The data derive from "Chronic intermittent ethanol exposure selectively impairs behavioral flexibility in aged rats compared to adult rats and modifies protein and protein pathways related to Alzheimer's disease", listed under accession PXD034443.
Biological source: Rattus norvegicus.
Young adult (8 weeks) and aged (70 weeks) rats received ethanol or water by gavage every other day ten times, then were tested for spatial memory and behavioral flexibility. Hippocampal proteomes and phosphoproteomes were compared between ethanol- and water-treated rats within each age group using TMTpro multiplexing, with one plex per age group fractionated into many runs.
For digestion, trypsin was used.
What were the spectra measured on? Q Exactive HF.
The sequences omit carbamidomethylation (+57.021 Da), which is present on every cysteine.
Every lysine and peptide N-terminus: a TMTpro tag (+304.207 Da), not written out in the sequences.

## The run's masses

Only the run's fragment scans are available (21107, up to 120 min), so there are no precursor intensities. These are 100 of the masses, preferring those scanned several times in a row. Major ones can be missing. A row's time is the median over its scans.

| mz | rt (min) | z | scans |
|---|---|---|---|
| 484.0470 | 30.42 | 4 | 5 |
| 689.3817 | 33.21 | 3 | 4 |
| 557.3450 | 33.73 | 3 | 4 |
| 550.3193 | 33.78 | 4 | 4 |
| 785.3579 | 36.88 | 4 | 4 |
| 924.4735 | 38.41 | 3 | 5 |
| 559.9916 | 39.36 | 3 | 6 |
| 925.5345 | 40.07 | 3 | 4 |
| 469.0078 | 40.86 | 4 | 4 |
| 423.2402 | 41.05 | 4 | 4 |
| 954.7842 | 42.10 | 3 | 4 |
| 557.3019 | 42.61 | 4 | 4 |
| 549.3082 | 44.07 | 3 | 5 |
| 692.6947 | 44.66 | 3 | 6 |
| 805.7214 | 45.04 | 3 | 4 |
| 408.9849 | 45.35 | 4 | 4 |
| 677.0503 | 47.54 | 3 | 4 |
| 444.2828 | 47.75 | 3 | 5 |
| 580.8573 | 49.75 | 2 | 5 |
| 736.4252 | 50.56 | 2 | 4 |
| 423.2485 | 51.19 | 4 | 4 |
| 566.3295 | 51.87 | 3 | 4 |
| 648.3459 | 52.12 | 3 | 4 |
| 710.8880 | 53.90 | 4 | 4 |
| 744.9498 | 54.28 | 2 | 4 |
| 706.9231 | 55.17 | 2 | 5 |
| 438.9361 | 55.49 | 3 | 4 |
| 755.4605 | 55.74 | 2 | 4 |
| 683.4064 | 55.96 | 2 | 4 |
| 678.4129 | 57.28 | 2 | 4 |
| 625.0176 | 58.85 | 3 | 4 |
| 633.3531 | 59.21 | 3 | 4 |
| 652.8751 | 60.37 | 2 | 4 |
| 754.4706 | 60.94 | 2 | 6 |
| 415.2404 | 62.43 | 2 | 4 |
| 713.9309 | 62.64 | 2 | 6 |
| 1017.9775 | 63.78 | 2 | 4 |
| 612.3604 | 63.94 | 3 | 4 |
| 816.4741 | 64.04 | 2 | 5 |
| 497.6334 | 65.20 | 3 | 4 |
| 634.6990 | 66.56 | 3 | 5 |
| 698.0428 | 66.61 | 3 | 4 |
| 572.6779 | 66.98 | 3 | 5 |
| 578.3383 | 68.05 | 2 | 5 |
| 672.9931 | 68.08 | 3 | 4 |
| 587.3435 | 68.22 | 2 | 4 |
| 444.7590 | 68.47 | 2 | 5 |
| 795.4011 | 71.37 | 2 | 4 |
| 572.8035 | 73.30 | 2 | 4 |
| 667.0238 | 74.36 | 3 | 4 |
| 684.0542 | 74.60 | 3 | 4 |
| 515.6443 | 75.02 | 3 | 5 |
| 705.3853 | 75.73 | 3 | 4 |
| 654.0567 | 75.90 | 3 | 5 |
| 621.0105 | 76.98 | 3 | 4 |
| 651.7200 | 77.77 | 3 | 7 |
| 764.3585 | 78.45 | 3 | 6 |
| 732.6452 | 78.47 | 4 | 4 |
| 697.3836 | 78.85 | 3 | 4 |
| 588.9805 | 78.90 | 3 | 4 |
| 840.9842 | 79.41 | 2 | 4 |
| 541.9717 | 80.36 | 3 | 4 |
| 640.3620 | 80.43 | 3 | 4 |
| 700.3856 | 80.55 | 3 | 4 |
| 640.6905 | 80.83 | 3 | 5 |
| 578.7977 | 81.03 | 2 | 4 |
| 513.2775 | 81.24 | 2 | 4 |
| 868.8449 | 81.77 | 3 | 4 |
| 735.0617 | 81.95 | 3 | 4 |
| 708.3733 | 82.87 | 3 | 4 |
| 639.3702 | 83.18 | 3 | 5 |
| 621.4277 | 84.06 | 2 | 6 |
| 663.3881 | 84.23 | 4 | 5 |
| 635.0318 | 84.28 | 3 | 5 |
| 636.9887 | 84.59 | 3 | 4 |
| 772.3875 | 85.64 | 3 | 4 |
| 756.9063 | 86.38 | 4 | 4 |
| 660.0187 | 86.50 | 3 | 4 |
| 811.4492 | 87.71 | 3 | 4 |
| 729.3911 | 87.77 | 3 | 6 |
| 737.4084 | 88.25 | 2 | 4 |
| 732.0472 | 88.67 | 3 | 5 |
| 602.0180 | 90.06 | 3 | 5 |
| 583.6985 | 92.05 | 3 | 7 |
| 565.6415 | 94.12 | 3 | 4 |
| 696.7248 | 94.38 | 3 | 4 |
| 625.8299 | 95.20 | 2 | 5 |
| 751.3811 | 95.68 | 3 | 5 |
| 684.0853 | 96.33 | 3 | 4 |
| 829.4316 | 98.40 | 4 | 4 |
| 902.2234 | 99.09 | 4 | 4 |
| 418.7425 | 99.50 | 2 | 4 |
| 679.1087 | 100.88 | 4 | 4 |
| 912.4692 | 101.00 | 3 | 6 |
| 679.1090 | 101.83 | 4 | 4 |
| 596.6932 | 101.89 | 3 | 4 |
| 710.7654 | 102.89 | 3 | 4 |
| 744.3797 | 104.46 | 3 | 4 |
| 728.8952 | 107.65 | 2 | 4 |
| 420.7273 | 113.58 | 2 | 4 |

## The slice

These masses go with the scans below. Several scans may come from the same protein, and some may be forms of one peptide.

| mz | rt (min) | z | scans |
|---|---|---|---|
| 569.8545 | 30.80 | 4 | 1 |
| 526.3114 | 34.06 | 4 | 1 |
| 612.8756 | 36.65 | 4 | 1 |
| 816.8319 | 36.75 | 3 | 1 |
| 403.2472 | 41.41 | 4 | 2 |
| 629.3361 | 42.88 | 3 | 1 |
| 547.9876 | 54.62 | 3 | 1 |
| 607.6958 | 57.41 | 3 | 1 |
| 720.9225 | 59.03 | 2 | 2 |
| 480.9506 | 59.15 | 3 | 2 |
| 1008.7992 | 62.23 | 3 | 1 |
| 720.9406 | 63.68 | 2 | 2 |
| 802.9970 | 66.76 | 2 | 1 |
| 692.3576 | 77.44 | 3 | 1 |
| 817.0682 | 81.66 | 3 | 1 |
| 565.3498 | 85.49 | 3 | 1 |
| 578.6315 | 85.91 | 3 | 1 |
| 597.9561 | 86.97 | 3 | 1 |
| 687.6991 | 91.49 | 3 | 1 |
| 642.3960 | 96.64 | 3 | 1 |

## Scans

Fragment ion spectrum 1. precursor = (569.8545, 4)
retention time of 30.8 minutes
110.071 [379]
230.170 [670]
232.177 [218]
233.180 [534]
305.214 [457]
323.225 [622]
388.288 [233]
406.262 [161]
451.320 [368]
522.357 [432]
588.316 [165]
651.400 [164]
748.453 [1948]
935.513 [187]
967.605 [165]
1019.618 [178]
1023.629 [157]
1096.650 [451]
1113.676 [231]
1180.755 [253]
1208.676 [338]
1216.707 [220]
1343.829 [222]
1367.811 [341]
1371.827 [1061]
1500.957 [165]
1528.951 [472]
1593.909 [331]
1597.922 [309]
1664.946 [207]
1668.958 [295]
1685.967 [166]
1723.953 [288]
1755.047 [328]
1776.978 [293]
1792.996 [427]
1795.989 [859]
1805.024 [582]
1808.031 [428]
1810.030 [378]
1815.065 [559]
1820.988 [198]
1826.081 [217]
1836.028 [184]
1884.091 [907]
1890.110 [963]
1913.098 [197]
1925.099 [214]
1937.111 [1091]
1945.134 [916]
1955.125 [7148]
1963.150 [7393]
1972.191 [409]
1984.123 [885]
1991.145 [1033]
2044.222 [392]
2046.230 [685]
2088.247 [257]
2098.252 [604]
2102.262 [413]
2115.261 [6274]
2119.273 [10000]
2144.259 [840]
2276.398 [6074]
Fragment ions:
451.320 → y1+
522.357 → y2+
651.400 → y3+
748.453 → y4+
1180.755 → y5+
406.262 → b1+
967.605 → b3+
1096.650 → b4+
1528.951 → b5+
1755.047 → b7+
1826.081 → b8+
1500.957 → a5+
2276.398 → prec+
305.214 → intact tag
Leading candidate: TKEEKPEAK
Est. probability: 90%
Protein: Histone deacetylase 1 (Hdac1, Q4QQW4)

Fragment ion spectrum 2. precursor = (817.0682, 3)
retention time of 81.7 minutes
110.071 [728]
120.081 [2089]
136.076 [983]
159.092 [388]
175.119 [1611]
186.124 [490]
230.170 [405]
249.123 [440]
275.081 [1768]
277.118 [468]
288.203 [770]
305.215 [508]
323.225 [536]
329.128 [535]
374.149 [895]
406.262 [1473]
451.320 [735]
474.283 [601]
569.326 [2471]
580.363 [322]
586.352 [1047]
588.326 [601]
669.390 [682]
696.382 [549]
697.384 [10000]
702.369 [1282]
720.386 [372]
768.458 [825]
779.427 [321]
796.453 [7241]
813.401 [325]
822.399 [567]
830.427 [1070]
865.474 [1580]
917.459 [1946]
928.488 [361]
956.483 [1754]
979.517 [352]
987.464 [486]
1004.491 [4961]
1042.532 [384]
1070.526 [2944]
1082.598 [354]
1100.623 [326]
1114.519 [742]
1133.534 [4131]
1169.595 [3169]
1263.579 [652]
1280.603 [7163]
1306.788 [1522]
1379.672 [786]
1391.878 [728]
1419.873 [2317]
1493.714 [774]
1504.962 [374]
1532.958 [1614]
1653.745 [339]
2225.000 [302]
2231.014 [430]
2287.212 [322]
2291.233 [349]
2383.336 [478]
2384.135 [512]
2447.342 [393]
Fragment ions:
175.119 → y1+
288.203 → y2+
474.283 → y3+
588.326 → y4+
702.369 → y5+
830.427 → y6+
917.459 → y7+
1004.491 → y8+
1133.534 → y9+
1280.603 → y10+
1379.672 → y11+
1493.714 → y12+
1653.745 → y13+
406.262 → b1+
569.326 → b2+
697.384 → b3+
796.453 → b4+
956.483 → b5+
1070.526 → b6+
1169.595 → b7+
813.401 → y6-NH3+
987.464 → y8-NH3+
1263.579 → y10-NH3+
779.427 → b4-NH3+
669.390 → a3+
768.458 → a4+
928.488 → a5+
1042.532 → a6+
249.123 → int(FE-CO)
275.081 → int(CN)
277.118 → int(FE)
374.149 → int(VCN)
120.081 → imm F
136.076 → imm Y
159.092 → imm W
305.215 → intact tag
Leading candidate: TYQVCNVFESSQNNWLR
Est. probability: 99%
Protein: a variant or close relative of receptor protein-tyrosine kinase (Epha4, D3ZZK3)

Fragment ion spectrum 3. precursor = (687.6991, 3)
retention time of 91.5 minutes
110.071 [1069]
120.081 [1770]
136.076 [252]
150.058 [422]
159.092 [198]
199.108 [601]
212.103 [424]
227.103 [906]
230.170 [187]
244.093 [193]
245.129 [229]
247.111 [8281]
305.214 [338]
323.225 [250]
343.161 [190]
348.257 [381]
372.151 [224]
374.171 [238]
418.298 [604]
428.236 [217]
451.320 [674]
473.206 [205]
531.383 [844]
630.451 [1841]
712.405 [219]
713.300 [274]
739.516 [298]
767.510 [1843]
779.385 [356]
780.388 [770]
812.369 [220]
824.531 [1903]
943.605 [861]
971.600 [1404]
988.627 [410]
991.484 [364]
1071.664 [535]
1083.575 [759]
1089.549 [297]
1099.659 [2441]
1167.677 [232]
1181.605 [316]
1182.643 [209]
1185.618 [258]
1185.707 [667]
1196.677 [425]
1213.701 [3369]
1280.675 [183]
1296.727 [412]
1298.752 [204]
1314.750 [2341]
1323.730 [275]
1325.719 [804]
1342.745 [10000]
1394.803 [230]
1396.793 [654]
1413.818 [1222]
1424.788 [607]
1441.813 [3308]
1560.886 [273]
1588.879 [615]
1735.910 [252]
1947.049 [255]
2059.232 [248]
Fragment ions:
150.058 → y1+
247.111 → y2+
473.206 → y4+
418.298 → b1+
531.383 → b2+
630.451 → b3+
767.510 → b4+
824.531 → b5+
971.600 → b6+
1099.659 → b7+
1213.701 → b8+
1342.745 → b9+
1441.813 → b10+
1588.879 → b11+
1196.677 → b8-NH3+
1325.719 → b9-NH3+
1424.788 → b10-NH3+
712.405 → b10-H2O++
739.516 → a4+
943.605 → a6+
1071.664 → a7+
1185.707 → a8+
1314.750 → a9+
1413.818 → a10+
1560.886 → a11+
199.108 → int(PE-CO)
227.103 → int(PE)
244.093 → int(NE)
245.129 → int(FP)
343.161 → int(NEV)
372.151 → int(QNE)
374.171 → int(FPE)
110.071 → imm H
120.081 → imm F
305.214 → intact tag
Leading candidate: ILVHGFQNEVFPEPM
Est. probability: 99%
Protein: Immunoglobulin superfamily member 21 (Igsf21, M0RAS4)

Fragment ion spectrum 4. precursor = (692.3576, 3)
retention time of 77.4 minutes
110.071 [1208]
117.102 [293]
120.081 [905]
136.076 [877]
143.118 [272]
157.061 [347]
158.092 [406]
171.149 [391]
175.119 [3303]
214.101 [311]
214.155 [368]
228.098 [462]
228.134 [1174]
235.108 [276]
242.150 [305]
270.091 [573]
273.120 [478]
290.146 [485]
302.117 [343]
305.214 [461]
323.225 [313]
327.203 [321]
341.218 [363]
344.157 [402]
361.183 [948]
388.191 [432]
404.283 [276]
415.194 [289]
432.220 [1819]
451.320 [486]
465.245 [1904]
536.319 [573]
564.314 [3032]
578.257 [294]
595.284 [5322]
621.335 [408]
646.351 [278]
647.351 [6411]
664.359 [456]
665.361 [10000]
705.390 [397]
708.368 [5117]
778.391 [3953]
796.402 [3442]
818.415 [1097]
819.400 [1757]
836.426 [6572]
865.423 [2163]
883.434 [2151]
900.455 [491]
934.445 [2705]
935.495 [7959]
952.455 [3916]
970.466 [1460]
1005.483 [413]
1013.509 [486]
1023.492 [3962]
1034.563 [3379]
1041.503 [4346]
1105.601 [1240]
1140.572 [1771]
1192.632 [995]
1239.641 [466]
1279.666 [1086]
Fragment ions:
175.119 → y1+
290.146 → y2+
361.183 → y3+
432.220 → y4+
595.284 → y5+
708.368 → y6+
836.426 → y7+
935.495 → y8+
1034.563 → y9+
1105.601 → y10+
1192.632 → y11+
1279.666 → y12+
465.245 → b1+
564.314 → b2+
665.361 → b3+
796.402 → b4+
883.434 → b5+
970.466 → b6+
1041.503 → b7+
1140.572 → b8+
1239.641 → b9+
158.092 → y1-NH3+
273.120 → y2-NH3+
344.157 → y3-NH3+
415.194 → y4-NH3+
578.257 → y5-NH3+
818.415 → y7-H2O+
819.400 → y7-NH3+
647.351 → b3-H2O+
778.391 → b4-H2O+
865.423 → b5-H2O+
952.455 → b6-H2O+
1023.492 → b7-H2O+
536.319 → a2+
1013.509 → a7+
214.155 → int(QL-CO)
228.134 → int(VQ)
235.108 → int(YA)
242.150 → int(QL)
327.203 → int(VVQ)
341.218 → int(VQL)
136.076 → imm Y
305.214 → intact tag
Leading candidate: CVTMSSAVVQLYAADR
Est. probability: 99%
Protein: Actin nucleation-promoting factor WASL (Wasl, O08816)

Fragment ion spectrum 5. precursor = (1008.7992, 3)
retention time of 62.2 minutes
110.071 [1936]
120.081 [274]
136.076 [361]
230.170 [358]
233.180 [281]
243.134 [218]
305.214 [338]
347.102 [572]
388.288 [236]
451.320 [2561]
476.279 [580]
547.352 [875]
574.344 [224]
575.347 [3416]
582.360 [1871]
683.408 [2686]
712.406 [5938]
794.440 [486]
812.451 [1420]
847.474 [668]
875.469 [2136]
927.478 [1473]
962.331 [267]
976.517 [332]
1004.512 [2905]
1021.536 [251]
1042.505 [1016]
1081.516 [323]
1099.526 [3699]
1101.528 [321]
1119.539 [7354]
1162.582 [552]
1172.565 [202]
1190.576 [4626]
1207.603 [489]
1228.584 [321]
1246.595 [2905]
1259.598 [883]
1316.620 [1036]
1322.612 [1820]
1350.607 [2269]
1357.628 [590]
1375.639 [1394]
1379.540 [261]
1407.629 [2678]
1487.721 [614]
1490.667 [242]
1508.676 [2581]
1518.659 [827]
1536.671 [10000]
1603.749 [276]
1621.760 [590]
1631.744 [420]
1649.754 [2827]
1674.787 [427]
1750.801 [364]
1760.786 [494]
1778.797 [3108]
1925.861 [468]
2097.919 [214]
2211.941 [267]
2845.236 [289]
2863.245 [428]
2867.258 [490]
Fragment ions:
451.320 → y1+
582.360 → y2+
683.408 → y3+
812.451 → y4+
927.478 → y5+
1042.505 → y6+
1099.526 → y7+
1246.595 → y8+
1375.639 → y9+
1674.787 → y12+
476.279 → b3+
575.347 → b4+
712.406 → b5+
875.469 → b6+
1004.512 → b7+
1119.539 → b8+
1190.576 → b9+
1350.607 → b10+
1407.629 → b11+
1536.671 → b12+
1649.754 → b13+
1778.797 → b14+
1925.861 → b15+
2097.919 → b17+
794.440 → y4-H2O+
1081.516 → y7-H2O+
1228.584 → y8-H2O+
1357.628 → y9-H2O+
1101.528 → b8-H2O+
1172.565 → b9-H2O+
1518.659 → b12-H2O+
1631.744 → b13-H2O+
1760.786 → b14-H2O+
547.352 → a4+
847.474 → a6+
976.517 → a7+
1162.582 → a9+
1322.612 → a10+
1508.676 → a12+
1621.760 → a13+
1750.801 → a14+
243.134 → int(EL)
347.102 → int(DAC)
110.071 → imm H
120.081 → imm F
136.076 → imm Y
305.214 → intact tag
Leading candidate: GGGVHYEDACGELEFGDDETMK
Est. probability: 99%
Protein: Sodium/calcium exchanger 2 (Slc8a2, P48768)

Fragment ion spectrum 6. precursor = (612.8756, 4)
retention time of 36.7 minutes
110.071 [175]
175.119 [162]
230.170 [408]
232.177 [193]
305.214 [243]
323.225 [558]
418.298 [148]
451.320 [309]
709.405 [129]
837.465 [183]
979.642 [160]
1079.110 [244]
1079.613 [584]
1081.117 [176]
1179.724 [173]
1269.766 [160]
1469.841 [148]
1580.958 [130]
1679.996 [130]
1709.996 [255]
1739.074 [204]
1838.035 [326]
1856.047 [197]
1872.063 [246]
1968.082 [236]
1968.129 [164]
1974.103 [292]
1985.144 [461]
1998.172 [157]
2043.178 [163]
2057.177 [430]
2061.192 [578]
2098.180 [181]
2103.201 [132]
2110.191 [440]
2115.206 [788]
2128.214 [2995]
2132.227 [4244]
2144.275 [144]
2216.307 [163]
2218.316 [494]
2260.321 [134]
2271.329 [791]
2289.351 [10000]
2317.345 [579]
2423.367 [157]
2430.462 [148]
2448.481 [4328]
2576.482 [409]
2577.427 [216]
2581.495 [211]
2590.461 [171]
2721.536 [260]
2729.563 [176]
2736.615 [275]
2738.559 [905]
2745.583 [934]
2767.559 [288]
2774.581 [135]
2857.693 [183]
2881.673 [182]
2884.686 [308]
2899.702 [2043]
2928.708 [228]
Fragment ions:
451.320 → y1+
709.405 → y3+
837.465 → y4+
1269.766 → y5+
1469.841 → y7+
418.298 → b1+
979.642 → b3+
1179.724 → b5+
1998.172 → b9+
2448.481 → prec+
305.214 → intact tag
Leading candidate: LKEAEKQEEK
Est. probability: 90%
Protein: SLIT-ROBO Rho GTPase activating protein 3 (Srgap3, A0A8I6GHT9)

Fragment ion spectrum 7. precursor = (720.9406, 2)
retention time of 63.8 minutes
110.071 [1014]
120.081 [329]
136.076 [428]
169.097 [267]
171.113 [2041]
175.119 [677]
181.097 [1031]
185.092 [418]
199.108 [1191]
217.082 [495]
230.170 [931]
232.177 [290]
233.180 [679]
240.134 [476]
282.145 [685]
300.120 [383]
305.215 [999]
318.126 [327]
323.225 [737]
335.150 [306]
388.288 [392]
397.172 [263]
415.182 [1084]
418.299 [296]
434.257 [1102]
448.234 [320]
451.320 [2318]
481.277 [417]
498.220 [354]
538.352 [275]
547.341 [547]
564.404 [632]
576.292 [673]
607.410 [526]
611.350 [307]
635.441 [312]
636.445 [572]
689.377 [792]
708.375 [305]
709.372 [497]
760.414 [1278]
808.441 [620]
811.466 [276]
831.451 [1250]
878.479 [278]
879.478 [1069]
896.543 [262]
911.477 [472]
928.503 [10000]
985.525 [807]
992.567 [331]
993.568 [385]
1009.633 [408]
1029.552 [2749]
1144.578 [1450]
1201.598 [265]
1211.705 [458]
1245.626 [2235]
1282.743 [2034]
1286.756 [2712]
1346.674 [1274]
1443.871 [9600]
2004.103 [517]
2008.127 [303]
Fragment ions:
451.320 → y1+
564.404 → y2+
635.441 → y3+
434.257 → b1+
547.341 → b2+
305.215 → intact tag
Leading candidate: EICVAIK
Est. probability: 90%
Protein: receptor protein-tyrosine kinase (Epha4, D3ZZK3)

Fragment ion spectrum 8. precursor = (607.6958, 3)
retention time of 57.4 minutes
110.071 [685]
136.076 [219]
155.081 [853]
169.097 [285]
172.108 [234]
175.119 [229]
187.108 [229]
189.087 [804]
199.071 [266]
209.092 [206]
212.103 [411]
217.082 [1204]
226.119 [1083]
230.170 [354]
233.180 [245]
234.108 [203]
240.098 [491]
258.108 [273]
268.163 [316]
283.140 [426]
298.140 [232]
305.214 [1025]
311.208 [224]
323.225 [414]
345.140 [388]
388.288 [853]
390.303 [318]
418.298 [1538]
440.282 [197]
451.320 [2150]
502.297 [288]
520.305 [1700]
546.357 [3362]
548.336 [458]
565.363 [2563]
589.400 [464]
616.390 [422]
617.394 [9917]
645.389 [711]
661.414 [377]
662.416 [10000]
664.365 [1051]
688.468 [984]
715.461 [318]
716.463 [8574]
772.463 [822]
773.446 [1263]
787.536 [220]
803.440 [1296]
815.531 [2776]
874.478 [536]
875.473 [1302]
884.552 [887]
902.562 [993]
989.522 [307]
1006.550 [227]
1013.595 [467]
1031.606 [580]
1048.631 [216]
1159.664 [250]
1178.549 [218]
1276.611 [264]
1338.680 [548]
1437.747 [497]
Fragment ions:
451.320 → y1+
565.363 → y2+
662.416 → y3+
1006.550 → y6+
418.298 → b1+
546.357 → b2+
617.394 → b3+
716.463 → b4+
815.531 → b5+
902.562 → b6+
1031.606 → b7+
1159.664 → b8+
548.336 → y2-NH3+
645.389 → y3-NH3+
772.463 → y4-H2O+
773.446 → y4-NH3+
989.522 → y6-NH3+
884.552 → b6-H2O+
1013.595 → b7-H2O+
390.303 → a1+
589.400 → a3+
688.468 → a4+
787.536 → a5+
169.097 → int(VS-H2O)
187.108 → int(VS)
189.087 → int(SE-CO)
199.071 → int(SE-H2O)
212.103 → int(PN)
217.082 → int(SE)
226.119 → int(QP)
240.098 → int(EQ-H2O)
258.108 → int(EQ)
345.140 → int(SEQ)
305.214 → intact tag
Leading candidate: LQAVVSEQPNK
Est. probability: 99%
Protein: Kinectin 1 (Ktn1, A0A8I6A4W2)

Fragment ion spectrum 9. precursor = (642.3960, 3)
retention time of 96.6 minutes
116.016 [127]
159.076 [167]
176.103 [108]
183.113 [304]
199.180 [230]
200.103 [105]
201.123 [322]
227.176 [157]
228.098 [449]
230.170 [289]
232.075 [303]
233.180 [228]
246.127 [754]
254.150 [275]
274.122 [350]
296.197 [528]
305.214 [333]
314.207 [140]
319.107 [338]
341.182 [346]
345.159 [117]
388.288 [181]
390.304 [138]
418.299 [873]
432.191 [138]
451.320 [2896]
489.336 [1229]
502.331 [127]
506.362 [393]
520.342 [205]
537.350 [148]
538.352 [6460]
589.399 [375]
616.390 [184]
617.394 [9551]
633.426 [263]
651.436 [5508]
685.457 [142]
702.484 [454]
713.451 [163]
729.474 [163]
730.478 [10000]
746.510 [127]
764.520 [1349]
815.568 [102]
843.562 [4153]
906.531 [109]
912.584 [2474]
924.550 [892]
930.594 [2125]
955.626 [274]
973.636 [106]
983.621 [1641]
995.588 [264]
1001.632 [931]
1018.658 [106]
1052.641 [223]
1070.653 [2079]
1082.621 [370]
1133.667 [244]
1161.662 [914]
Fragment ions:
451.320 → y1+
538.352 → y2+
651.436 → y3+
764.520 → y4+
924.550 → y5+
995.588 → y6+
1082.621 → y7+
418.299 → b1+
489.336 → b2+
617.394 → b3+
730.478 → b4+
843.562 → b5+
930.594 → b6+
1001.632 → b7+
1161.662 → b8+
520.342 → y2-H2O+
633.426 → y3-H2O+
746.510 → y4-H2O+
713.451 → b4-NH3+
912.584 → b6-H2O+
983.621 → b7-H2O+
390.304 → a1+
589.399 → a3+
702.484 → a4+
815.568 → a5+
973.636 → a7+
1133.667 → a8+
159.076 → int(SA)
183.113 → int(LS-H2O)
199.180 → int(IL-CO)
200.103 → int(AQ)
201.123 → int(LS)
227.176 → int(IL)
232.075 → int(AC)
246.127 → int(CI-CO)
274.122 → int(CI)
296.197 → int(ILS-H2O)
314.207 → int(ILS)
319.107 → int(SAC)
345.159 → int(ACI)
432.191 → int(LSAC)
305.214 → intact tag
Leading candidate: LAQILSACILSK
Est. probability: 99%
Protein: Protein-serine O-palmitoleoyltransferase porcupine (Porcn, A0A8I5Y6B0)

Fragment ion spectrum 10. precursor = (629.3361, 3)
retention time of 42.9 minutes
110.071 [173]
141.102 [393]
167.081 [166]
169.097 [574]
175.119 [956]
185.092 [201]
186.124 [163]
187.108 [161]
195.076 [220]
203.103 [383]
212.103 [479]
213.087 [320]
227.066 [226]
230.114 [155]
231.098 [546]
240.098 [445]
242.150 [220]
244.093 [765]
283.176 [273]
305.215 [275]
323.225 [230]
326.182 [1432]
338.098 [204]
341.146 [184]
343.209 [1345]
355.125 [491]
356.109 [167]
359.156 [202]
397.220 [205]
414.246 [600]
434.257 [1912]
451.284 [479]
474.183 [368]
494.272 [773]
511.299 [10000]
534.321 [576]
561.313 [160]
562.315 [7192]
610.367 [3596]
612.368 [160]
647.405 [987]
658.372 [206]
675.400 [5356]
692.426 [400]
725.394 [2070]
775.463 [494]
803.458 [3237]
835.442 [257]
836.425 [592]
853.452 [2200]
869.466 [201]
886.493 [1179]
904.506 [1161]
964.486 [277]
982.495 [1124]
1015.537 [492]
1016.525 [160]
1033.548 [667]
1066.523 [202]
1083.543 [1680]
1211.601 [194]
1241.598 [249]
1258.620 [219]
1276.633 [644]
Fragment ions:
175.119 → y1+
343.209 → y3+
414.246 → y4+
511.299 → y5+
610.367 → y6+
725.394 → y7+
853.452 → y8+
982.495 → y9+
1083.543 → y10+
1211.601 → y11+
434.257 → b1+
562.315 → b2+
675.400 → b3+
803.458 → b4+
904.506 → b5+
1033.548 → b6+
1276.633 → b8+
326.182 → y3-NH3+
397.220 → y4-NH3+
494.272 → y5-NH3+
835.442 → y8-H2O+
836.425 → y8-NH3+
964.486 → y9-H2O+
1066.523 → y10-NH3+
658.372 → b3-NH3+
886.493 → b5-H2O+
1015.537 → b6-H2O+
1016.525 → b6-NH3+
1258.620 → b8-H2O+
534.321 → a2+
647.405 → a3+
775.463 → a4+
141.102 → int(PA-CO)
169.097 → int(PA)
203.103 → int(TE-CO)
212.103 → int(QT-H2O)
213.087 → int(TE-H2O)
230.114 → int(QT)
231.098 → int(TE)
242.150 → int(QL)
244.093 → int(QD)
341.146 → int(QTE-H2O)
359.156 → int(QTE)
474.183 → int(TEQD)
305.215 → intact tag
Leading candidate: EQLQTEQDVPAPAR
Est. probability: 99%
Protein: E3 ubiquitin-protein ligase RNF170 (Rnf170, A6IVZ0)

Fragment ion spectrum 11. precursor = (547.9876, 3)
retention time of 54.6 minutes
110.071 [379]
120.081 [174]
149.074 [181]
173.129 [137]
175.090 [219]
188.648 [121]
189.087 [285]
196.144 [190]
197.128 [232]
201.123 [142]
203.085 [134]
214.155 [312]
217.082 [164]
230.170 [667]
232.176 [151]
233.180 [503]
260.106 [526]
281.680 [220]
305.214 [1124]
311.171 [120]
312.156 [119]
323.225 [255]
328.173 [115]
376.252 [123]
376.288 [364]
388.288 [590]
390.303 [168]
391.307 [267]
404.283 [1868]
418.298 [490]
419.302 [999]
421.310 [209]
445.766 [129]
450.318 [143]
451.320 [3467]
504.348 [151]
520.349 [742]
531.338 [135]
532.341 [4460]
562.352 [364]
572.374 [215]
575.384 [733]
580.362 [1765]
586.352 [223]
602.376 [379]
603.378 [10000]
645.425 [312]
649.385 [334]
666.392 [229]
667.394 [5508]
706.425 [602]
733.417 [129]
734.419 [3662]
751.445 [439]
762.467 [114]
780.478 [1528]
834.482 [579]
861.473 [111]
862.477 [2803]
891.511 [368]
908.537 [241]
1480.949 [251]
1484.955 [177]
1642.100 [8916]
Fragment ions:
451.320 → y1+
580.362 → y2+
667.394 → y3+
780.478 → y4+
908.537 → y5+
404.283 → b1+
532.341 → b2+
603.378 → b3+
734.419 → b4+
862.477 → b5+
562.352 → y2-H2O+
281.680 → y2-H2O++
649.385 → y3-H2O+
762.467 → y4-H2O+
891.511 → y5-NH3+
445.766 → y5-H2O++
586.352 → b3-NH3+
376.288 → a1+
504.348 → a2+
575.384 → a3+
706.425 → a4+
834.482 → a5+
173.129 → int(IS-CO)
175.090 → int(AM-CO)
189.087 → int(SE-CO)
201.123 → int(IS)
203.085 → int(AM)
217.082 → int(SE)
260.106 → int(MQ)
305.214 → intact tag
Leading candidate: VQAMQISEK
Est. probability: 99%
Protein: Protein CDV3 homolog (Cdv3, Q5XIM5)

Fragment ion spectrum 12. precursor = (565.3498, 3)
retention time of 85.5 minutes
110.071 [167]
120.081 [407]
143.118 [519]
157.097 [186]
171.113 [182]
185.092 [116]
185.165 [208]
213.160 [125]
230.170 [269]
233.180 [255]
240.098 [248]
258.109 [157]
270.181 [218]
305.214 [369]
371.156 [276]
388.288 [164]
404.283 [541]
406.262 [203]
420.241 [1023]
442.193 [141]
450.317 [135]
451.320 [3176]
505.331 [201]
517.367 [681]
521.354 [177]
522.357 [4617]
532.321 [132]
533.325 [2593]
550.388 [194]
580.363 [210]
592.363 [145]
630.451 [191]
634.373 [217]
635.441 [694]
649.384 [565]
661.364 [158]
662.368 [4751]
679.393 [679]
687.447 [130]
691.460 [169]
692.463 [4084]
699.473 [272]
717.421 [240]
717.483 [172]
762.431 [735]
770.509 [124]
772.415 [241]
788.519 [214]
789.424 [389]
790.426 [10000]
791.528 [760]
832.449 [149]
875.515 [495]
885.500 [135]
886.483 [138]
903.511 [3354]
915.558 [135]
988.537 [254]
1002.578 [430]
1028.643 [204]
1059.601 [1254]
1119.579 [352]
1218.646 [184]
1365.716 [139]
Fragment ions:
451.320 → y1+
522.357 → y2+
635.441 → y3+
692.463 → y4+
791.528 → y5+
420.241 → b1+
533.325 → b2+
662.368 → b3+
790.426 → b4+
903.511 → b5+
1002.578 → b6+
1059.601 → b7+
772.415 → b4-H2O+
885.500 → b5-H2O+
886.483 → b5-NH3+
505.331 → a2+
634.373 → a3+
762.431 → a4+
875.515 → a5+
143.118 → int(GI-CO)
157.097 → int(VG)
171.113 → int(GI)
185.165 → int(LV-CO)
213.160 → int(LV)
240.098 → int(EQ-H2O)
258.109 → int(EQ)
270.181 → int(LVG)
305.214 → intact tag
Leading candidate: DLEQLVGIAK
Est. probability: 99%
Protein: Sodium/calcium exchanger 2 (Slc8a2, P48768)

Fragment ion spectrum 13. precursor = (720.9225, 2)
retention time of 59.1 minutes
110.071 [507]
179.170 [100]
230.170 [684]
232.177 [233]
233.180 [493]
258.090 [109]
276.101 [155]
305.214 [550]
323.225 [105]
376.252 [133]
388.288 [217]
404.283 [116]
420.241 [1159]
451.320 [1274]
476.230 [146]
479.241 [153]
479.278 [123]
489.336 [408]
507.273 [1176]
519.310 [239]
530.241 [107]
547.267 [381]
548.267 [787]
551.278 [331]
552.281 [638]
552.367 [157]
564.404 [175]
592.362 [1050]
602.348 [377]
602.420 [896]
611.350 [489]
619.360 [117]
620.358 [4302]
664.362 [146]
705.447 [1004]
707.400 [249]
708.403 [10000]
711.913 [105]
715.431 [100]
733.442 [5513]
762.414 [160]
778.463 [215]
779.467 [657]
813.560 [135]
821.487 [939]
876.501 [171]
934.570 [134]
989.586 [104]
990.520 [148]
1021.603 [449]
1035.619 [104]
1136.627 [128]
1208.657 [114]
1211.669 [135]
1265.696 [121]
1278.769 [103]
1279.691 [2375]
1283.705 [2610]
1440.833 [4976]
Fragment ions:
451.320 → y1+
611.350 → y2+
708.403 → y3+
821.487 → y4+
934.570 → y5+
1021.603 → y6+
420.241 → b1+
507.273 → b2+
620.358 → b3+
733.442 → b4+
990.520 → b6+
602.348 → b3-H2O+
715.431 → b4-H2O+
479.278 → a2+
592.362 → a3+
705.447 → a4+
711.913 → prec-H2O++
1440.833 → prec+
258.090 → int(PC)
305.214 → intact tag
Leading candidate: DSLIPCK
Est. probability: 99%
Protein: MAGUK p55 subfamily member 2 (Mpp2, D3ZAA9)

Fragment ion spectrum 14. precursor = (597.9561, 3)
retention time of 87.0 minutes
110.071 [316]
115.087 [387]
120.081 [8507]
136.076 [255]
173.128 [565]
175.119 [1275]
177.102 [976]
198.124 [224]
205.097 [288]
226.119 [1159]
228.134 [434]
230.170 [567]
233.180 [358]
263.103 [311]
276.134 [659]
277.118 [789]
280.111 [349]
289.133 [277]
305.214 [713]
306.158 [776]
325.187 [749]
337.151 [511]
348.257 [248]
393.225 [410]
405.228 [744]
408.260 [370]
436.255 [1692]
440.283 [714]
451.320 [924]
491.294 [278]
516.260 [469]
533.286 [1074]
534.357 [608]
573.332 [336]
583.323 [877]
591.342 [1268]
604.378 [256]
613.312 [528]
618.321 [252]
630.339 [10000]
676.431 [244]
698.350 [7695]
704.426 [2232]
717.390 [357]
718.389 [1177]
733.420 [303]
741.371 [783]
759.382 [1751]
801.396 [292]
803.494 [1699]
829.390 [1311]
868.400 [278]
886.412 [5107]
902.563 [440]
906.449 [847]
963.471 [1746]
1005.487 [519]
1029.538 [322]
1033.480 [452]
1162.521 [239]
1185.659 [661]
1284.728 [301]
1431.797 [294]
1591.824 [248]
Fragment ions:
175.119 → y1+
306.158 → y2+
405.228 → y3+
533.286 → y4+
630.339 → y5+
759.382 → y6+
906.449 → y7+
963.471 → y8+
436.255 → b1+
583.323 → b2+
698.350 → b3+
829.390 → b4+
886.412 → b5+
1033.480 → b6+
1162.521 → b7+
289.133 → y2-NH3+
516.260 → y4-NH3+
613.312 → y5-NH3+
741.371 → y6-H2O+
868.400 → b5-H2O+
408.260 → a1+
801.396 → a4+
1005.487 → a6+
177.102 → int(GF-CO)
198.124 → int(PQ-CO)
205.097 → int(GF)
226.119 → int(PQ)
228.134 → int(QV)
263.103 → int(FD)
277.118 → int(FE)
325.187 → int(PQV)
120.081 → imm F
305.214 → intact tag
Leading candidate: MFDMGFEPQVMR
Est. probability: 99%
Protein: Probable ATP-dependent RNA helicase DDX46 (Ddx46, Q62780)

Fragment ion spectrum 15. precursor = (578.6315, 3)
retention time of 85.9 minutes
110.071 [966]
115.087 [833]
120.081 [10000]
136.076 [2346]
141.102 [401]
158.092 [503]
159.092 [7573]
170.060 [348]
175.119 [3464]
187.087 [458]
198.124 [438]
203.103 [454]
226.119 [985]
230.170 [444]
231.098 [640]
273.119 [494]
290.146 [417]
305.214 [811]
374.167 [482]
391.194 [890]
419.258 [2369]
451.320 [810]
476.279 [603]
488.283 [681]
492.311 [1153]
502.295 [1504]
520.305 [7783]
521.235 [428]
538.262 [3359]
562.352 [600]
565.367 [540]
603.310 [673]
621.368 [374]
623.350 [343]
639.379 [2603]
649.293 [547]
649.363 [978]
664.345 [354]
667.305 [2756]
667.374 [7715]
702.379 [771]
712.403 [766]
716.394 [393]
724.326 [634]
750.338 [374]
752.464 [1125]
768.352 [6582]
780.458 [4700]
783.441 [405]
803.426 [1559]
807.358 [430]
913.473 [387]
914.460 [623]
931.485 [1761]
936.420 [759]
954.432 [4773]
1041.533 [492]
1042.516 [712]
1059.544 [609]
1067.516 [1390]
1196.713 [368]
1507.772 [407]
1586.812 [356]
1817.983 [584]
Fragment ions:
175.119 → y1+
290.146 → y2+
391.194 → y3+
538.262 → y4+
667.305 → y5+
768.352 → y6+
954.432 → y7+
1067.516 → y8+
419.258 → b1+
520.305 → b2+
667.374 → b3+
780.458 → b4+
158.092 → y1-NH3+
273.119 → y2-NH3+
374.167 → y3-NH3+
521.235 → y4-NH3+
649.293 → y5-H2O+
750.338 → y6-H2O+
936.420 → y7-H2O+
502.295 → b2-H2O+
649.363 → b3-H2O+
492.311 → a2+
639.379 → a3+
752.464 → a4+
203.103 → int(TE-CO)
231.098 → int(TE)
120.081 → imm F
159.092 → imm W
305.214 → intact tag
Leading candidate: NTFLWTEFTDR
Est. probability: 99%
Protein: Type 1 phosphatidylinositol 4,5-bisphosphate 4-phosphatase (Pip4p1, Q5PPM8)

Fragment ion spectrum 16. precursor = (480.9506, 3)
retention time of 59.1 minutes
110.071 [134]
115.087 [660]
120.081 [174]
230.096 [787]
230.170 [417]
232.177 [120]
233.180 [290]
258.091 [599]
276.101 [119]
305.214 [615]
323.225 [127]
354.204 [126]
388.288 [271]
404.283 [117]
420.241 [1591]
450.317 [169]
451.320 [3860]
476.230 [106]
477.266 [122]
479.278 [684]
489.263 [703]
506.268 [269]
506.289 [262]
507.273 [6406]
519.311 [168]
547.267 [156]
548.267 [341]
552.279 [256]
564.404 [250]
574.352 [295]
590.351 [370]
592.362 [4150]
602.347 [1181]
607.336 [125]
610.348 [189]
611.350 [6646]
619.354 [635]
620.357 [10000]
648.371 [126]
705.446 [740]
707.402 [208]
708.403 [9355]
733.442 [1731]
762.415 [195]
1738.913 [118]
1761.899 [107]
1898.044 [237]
Same neutral mass as scan 13, at another charge and at about the same time. Shared peaks include that scan's b1+, b2+, b3+, b4+, y1+, y2+ and y3+.
Fragment ions:
451.320 → y1+
611.350 → y2+
708.403 → y3+
420.241 → b1+
507.273 → b2+
620.357 → b3+
733.442 → b4+
489.263 → b2-H2O+
602.347 → b3-H2O+
479.278 → a2+
592.362 → a3+
705.446 → a4+
230.096 → int(PC-CO)
258.091 → int(PC)
305.214 → intact tag
Leading candidate: DSLIPCK
Est. probability: 99%
Protein: MAGUK p55 subfamily member 2 (Mpp2, D3ZAA9)

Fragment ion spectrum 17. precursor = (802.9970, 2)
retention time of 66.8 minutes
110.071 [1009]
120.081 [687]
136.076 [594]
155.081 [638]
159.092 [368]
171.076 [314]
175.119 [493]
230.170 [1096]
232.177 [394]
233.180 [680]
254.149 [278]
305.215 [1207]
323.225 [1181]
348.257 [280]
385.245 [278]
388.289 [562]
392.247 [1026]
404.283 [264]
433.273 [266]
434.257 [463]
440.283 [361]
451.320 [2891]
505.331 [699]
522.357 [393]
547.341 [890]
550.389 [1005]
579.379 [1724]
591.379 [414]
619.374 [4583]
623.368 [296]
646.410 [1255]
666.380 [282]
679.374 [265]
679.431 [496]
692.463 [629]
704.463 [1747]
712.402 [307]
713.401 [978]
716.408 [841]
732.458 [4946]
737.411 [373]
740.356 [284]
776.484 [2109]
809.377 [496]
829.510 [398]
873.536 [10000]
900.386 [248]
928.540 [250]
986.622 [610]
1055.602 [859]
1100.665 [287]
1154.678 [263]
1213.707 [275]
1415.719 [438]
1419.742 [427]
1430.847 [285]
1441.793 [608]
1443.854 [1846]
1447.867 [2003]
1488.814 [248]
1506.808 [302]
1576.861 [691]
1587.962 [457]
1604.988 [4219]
Fragment ions:
451.320 → y1+
550.389 → y2+
679.431 → y3+
776.484 → y4+
873.536 → y5+
986.622 → y6+
1100.665 → y7+
392.247 → b1+
505.331 → b2+
619.374 → b3+
732.458 → b4+
829.510 → b5+
1055.602 → b7+
1154.678 → b8+
591.379 → a3+
704.463 → a4+
1604.988 → prec+
305.215 → intact tag
Leading candidate: SLNLPPEVK
Est. probability: 99%
Protein: Amyloid-beta A4 precursor protein-binding family A member 2 (Apba2, O35431)

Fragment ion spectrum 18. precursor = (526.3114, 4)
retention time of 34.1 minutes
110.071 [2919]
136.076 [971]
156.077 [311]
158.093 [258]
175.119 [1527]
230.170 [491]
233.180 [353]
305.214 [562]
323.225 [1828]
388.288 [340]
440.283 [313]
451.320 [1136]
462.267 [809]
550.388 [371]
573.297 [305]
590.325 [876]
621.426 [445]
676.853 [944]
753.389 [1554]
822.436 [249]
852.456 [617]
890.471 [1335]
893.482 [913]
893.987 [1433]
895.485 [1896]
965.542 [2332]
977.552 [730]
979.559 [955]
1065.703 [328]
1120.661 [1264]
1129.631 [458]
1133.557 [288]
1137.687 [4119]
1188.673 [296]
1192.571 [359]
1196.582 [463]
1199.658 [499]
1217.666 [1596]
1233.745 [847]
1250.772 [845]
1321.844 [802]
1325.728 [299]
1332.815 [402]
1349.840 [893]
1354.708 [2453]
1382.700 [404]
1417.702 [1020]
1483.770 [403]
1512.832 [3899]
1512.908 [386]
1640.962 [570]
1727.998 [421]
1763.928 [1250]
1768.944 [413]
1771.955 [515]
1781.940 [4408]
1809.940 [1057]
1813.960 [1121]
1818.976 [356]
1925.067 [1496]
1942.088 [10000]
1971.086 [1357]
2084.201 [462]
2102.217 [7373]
Fragment ions:
175.119 → y1+
462.267 → y4+
590.325 → y5+
753.389 → y6+
852.456 → y7+
965.542 → y8+
1137.687 → b4+
1250.772 → b5+
1349.840 → b6+
1512.908 → b7+
1640.962 → b8+
1727.998 → b9+
158.093 → y1-NH3+
573.297 → y5-NH3+
1120.661 → b4-NH3+
1233.745 → b5-NH3+
1332.815 → b6-NH3+
1321.844 → a6+
2102.217 → prec+
136.076 → imm Y
305.214 → intact tag
Leading candidate: KREDLVYQSTVR
Est. probability: 99%
Protein: Immunoglobulin superfamily member 21 (Igsf21, M0RAS4)

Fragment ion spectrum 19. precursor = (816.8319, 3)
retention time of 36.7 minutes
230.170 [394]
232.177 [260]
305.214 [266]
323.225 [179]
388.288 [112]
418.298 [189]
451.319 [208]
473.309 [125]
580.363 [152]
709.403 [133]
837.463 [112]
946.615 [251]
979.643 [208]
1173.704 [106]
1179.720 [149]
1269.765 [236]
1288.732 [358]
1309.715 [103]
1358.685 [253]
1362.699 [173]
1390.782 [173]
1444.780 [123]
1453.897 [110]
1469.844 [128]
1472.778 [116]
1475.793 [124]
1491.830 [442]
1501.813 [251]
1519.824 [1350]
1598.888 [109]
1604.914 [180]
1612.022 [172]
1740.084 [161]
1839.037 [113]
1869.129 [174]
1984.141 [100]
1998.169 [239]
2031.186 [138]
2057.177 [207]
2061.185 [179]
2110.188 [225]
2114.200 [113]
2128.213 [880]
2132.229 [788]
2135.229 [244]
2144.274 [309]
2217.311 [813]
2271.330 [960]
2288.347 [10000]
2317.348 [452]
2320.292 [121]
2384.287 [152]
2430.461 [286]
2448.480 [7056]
The same neutral mass as scan 6, in a different charge state and at about the same time. Recurring here: scan 6's b3+, b5+, b9+, y1+, y3+, y4+, y5+ and y7+.
Fragment ions:
451.319 → y1+
580.363 → y2+
709.403 → y3+
837.463 → y4+
1269.765 → y5+
1469.844 → y7+
1598.888 → y8+
2031.186 → y9+
418.298 → b1+
979.643 → b3+
1179.720 → b5+
1612.022 → b6+
1740.084 → b7+
1869.129 → b8+
1998.169 → b9+
2448.480 → prec+
305.214 → intact tag
Leading candidate: LKEAEKQEEK
Est. probability: 90%
Protein: SLIT-ROBO Rho GTPase activating protein 3 (Srgap3, A0A8I6GHT9)

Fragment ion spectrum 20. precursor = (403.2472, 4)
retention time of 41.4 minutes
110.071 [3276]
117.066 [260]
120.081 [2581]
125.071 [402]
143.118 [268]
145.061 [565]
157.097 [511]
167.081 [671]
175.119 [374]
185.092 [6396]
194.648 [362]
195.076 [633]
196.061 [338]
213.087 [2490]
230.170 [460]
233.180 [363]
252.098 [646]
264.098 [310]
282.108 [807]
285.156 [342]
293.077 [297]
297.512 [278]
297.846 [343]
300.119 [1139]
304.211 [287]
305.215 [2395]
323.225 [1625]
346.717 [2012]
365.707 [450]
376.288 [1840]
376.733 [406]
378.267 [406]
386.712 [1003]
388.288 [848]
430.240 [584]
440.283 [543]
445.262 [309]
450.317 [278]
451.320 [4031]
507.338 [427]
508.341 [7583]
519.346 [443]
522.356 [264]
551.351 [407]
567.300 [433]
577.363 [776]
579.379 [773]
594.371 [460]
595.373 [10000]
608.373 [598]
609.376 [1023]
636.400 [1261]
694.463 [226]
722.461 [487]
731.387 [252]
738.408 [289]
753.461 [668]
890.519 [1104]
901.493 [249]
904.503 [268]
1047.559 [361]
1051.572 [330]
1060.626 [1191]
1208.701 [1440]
Fragment ions: none made
Leading candidate: no peptide assigned

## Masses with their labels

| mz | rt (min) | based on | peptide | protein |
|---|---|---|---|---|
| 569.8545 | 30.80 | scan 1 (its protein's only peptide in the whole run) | TKEEKPEAK | Hdac1 (rests on one peptide) |
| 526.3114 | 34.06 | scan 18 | KREDLVYQSTVR | Igsf21 |
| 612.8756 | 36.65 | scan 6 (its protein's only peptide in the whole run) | LKEAEKQEEK | Srgap3 (rests on one peptide) |
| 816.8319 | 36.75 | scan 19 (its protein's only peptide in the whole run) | LKEAEKQEEK | Srgap3 (rests on one peptide) |
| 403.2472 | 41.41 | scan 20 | unassigned | - |
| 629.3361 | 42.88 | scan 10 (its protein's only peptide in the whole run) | EQLQTEQDVPAPAR | Rnf170 (rests on one peptide) |
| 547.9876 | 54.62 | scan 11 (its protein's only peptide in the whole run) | VQAMQISEK | Cdv3 (rests on one peptide) |
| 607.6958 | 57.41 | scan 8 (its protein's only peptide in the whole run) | LQAVVSEQPNK | Ktn1 (rests on one peptide) |
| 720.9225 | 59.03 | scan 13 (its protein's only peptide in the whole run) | DSLIPCK | Mpp2 (rests on one peptide) |
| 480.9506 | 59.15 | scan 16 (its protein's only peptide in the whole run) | DSLIPCK | Mpp2 (rests on one peptide) |
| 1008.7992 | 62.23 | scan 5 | GGGVHYEDACGELEFGDDETMK | Slc8a2 |
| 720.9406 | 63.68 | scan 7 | EICVAIK | Epha4 |
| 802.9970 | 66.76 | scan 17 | SLNLPPEVK | Apba2 |
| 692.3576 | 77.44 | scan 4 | CVTMSSAVVQLYAADR | Wasl |
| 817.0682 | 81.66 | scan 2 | TYQVCNVFESSQNNWLR | a variant or close relative of Epha4 |
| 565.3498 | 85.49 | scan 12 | DLEQLVGIAK | Slc8a2 |
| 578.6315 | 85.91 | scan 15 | NTFLWTEFTDR | Pip4p1 |
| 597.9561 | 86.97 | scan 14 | MFDMGFEPQVMR | Ddx46 |
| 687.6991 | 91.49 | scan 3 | ILVHGFQNEVFPEPM | Igsf21 |
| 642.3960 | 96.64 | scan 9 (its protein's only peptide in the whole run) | LAQILSACILSK | Porcn (rests on one peptide) |

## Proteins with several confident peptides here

- Scans 2 and 7: 2 peptides of receptor protein-tyrosine kinase (Epha4, D3ZZK3) or of its close relatives.
- Scans 3 and 18: 2 peptides of Immunoglobulin superfamily member 21 (Igsf21, M0RAS4). These scans cover residues 91-102 and 361-375 of its 468 residues.
- Scans 5 and 12: 2 peptides of Sodium/calcium exchanger 2 (Slc8a2, P48768). These scans cover residues 330-339 and 568-589 of its 921 residues.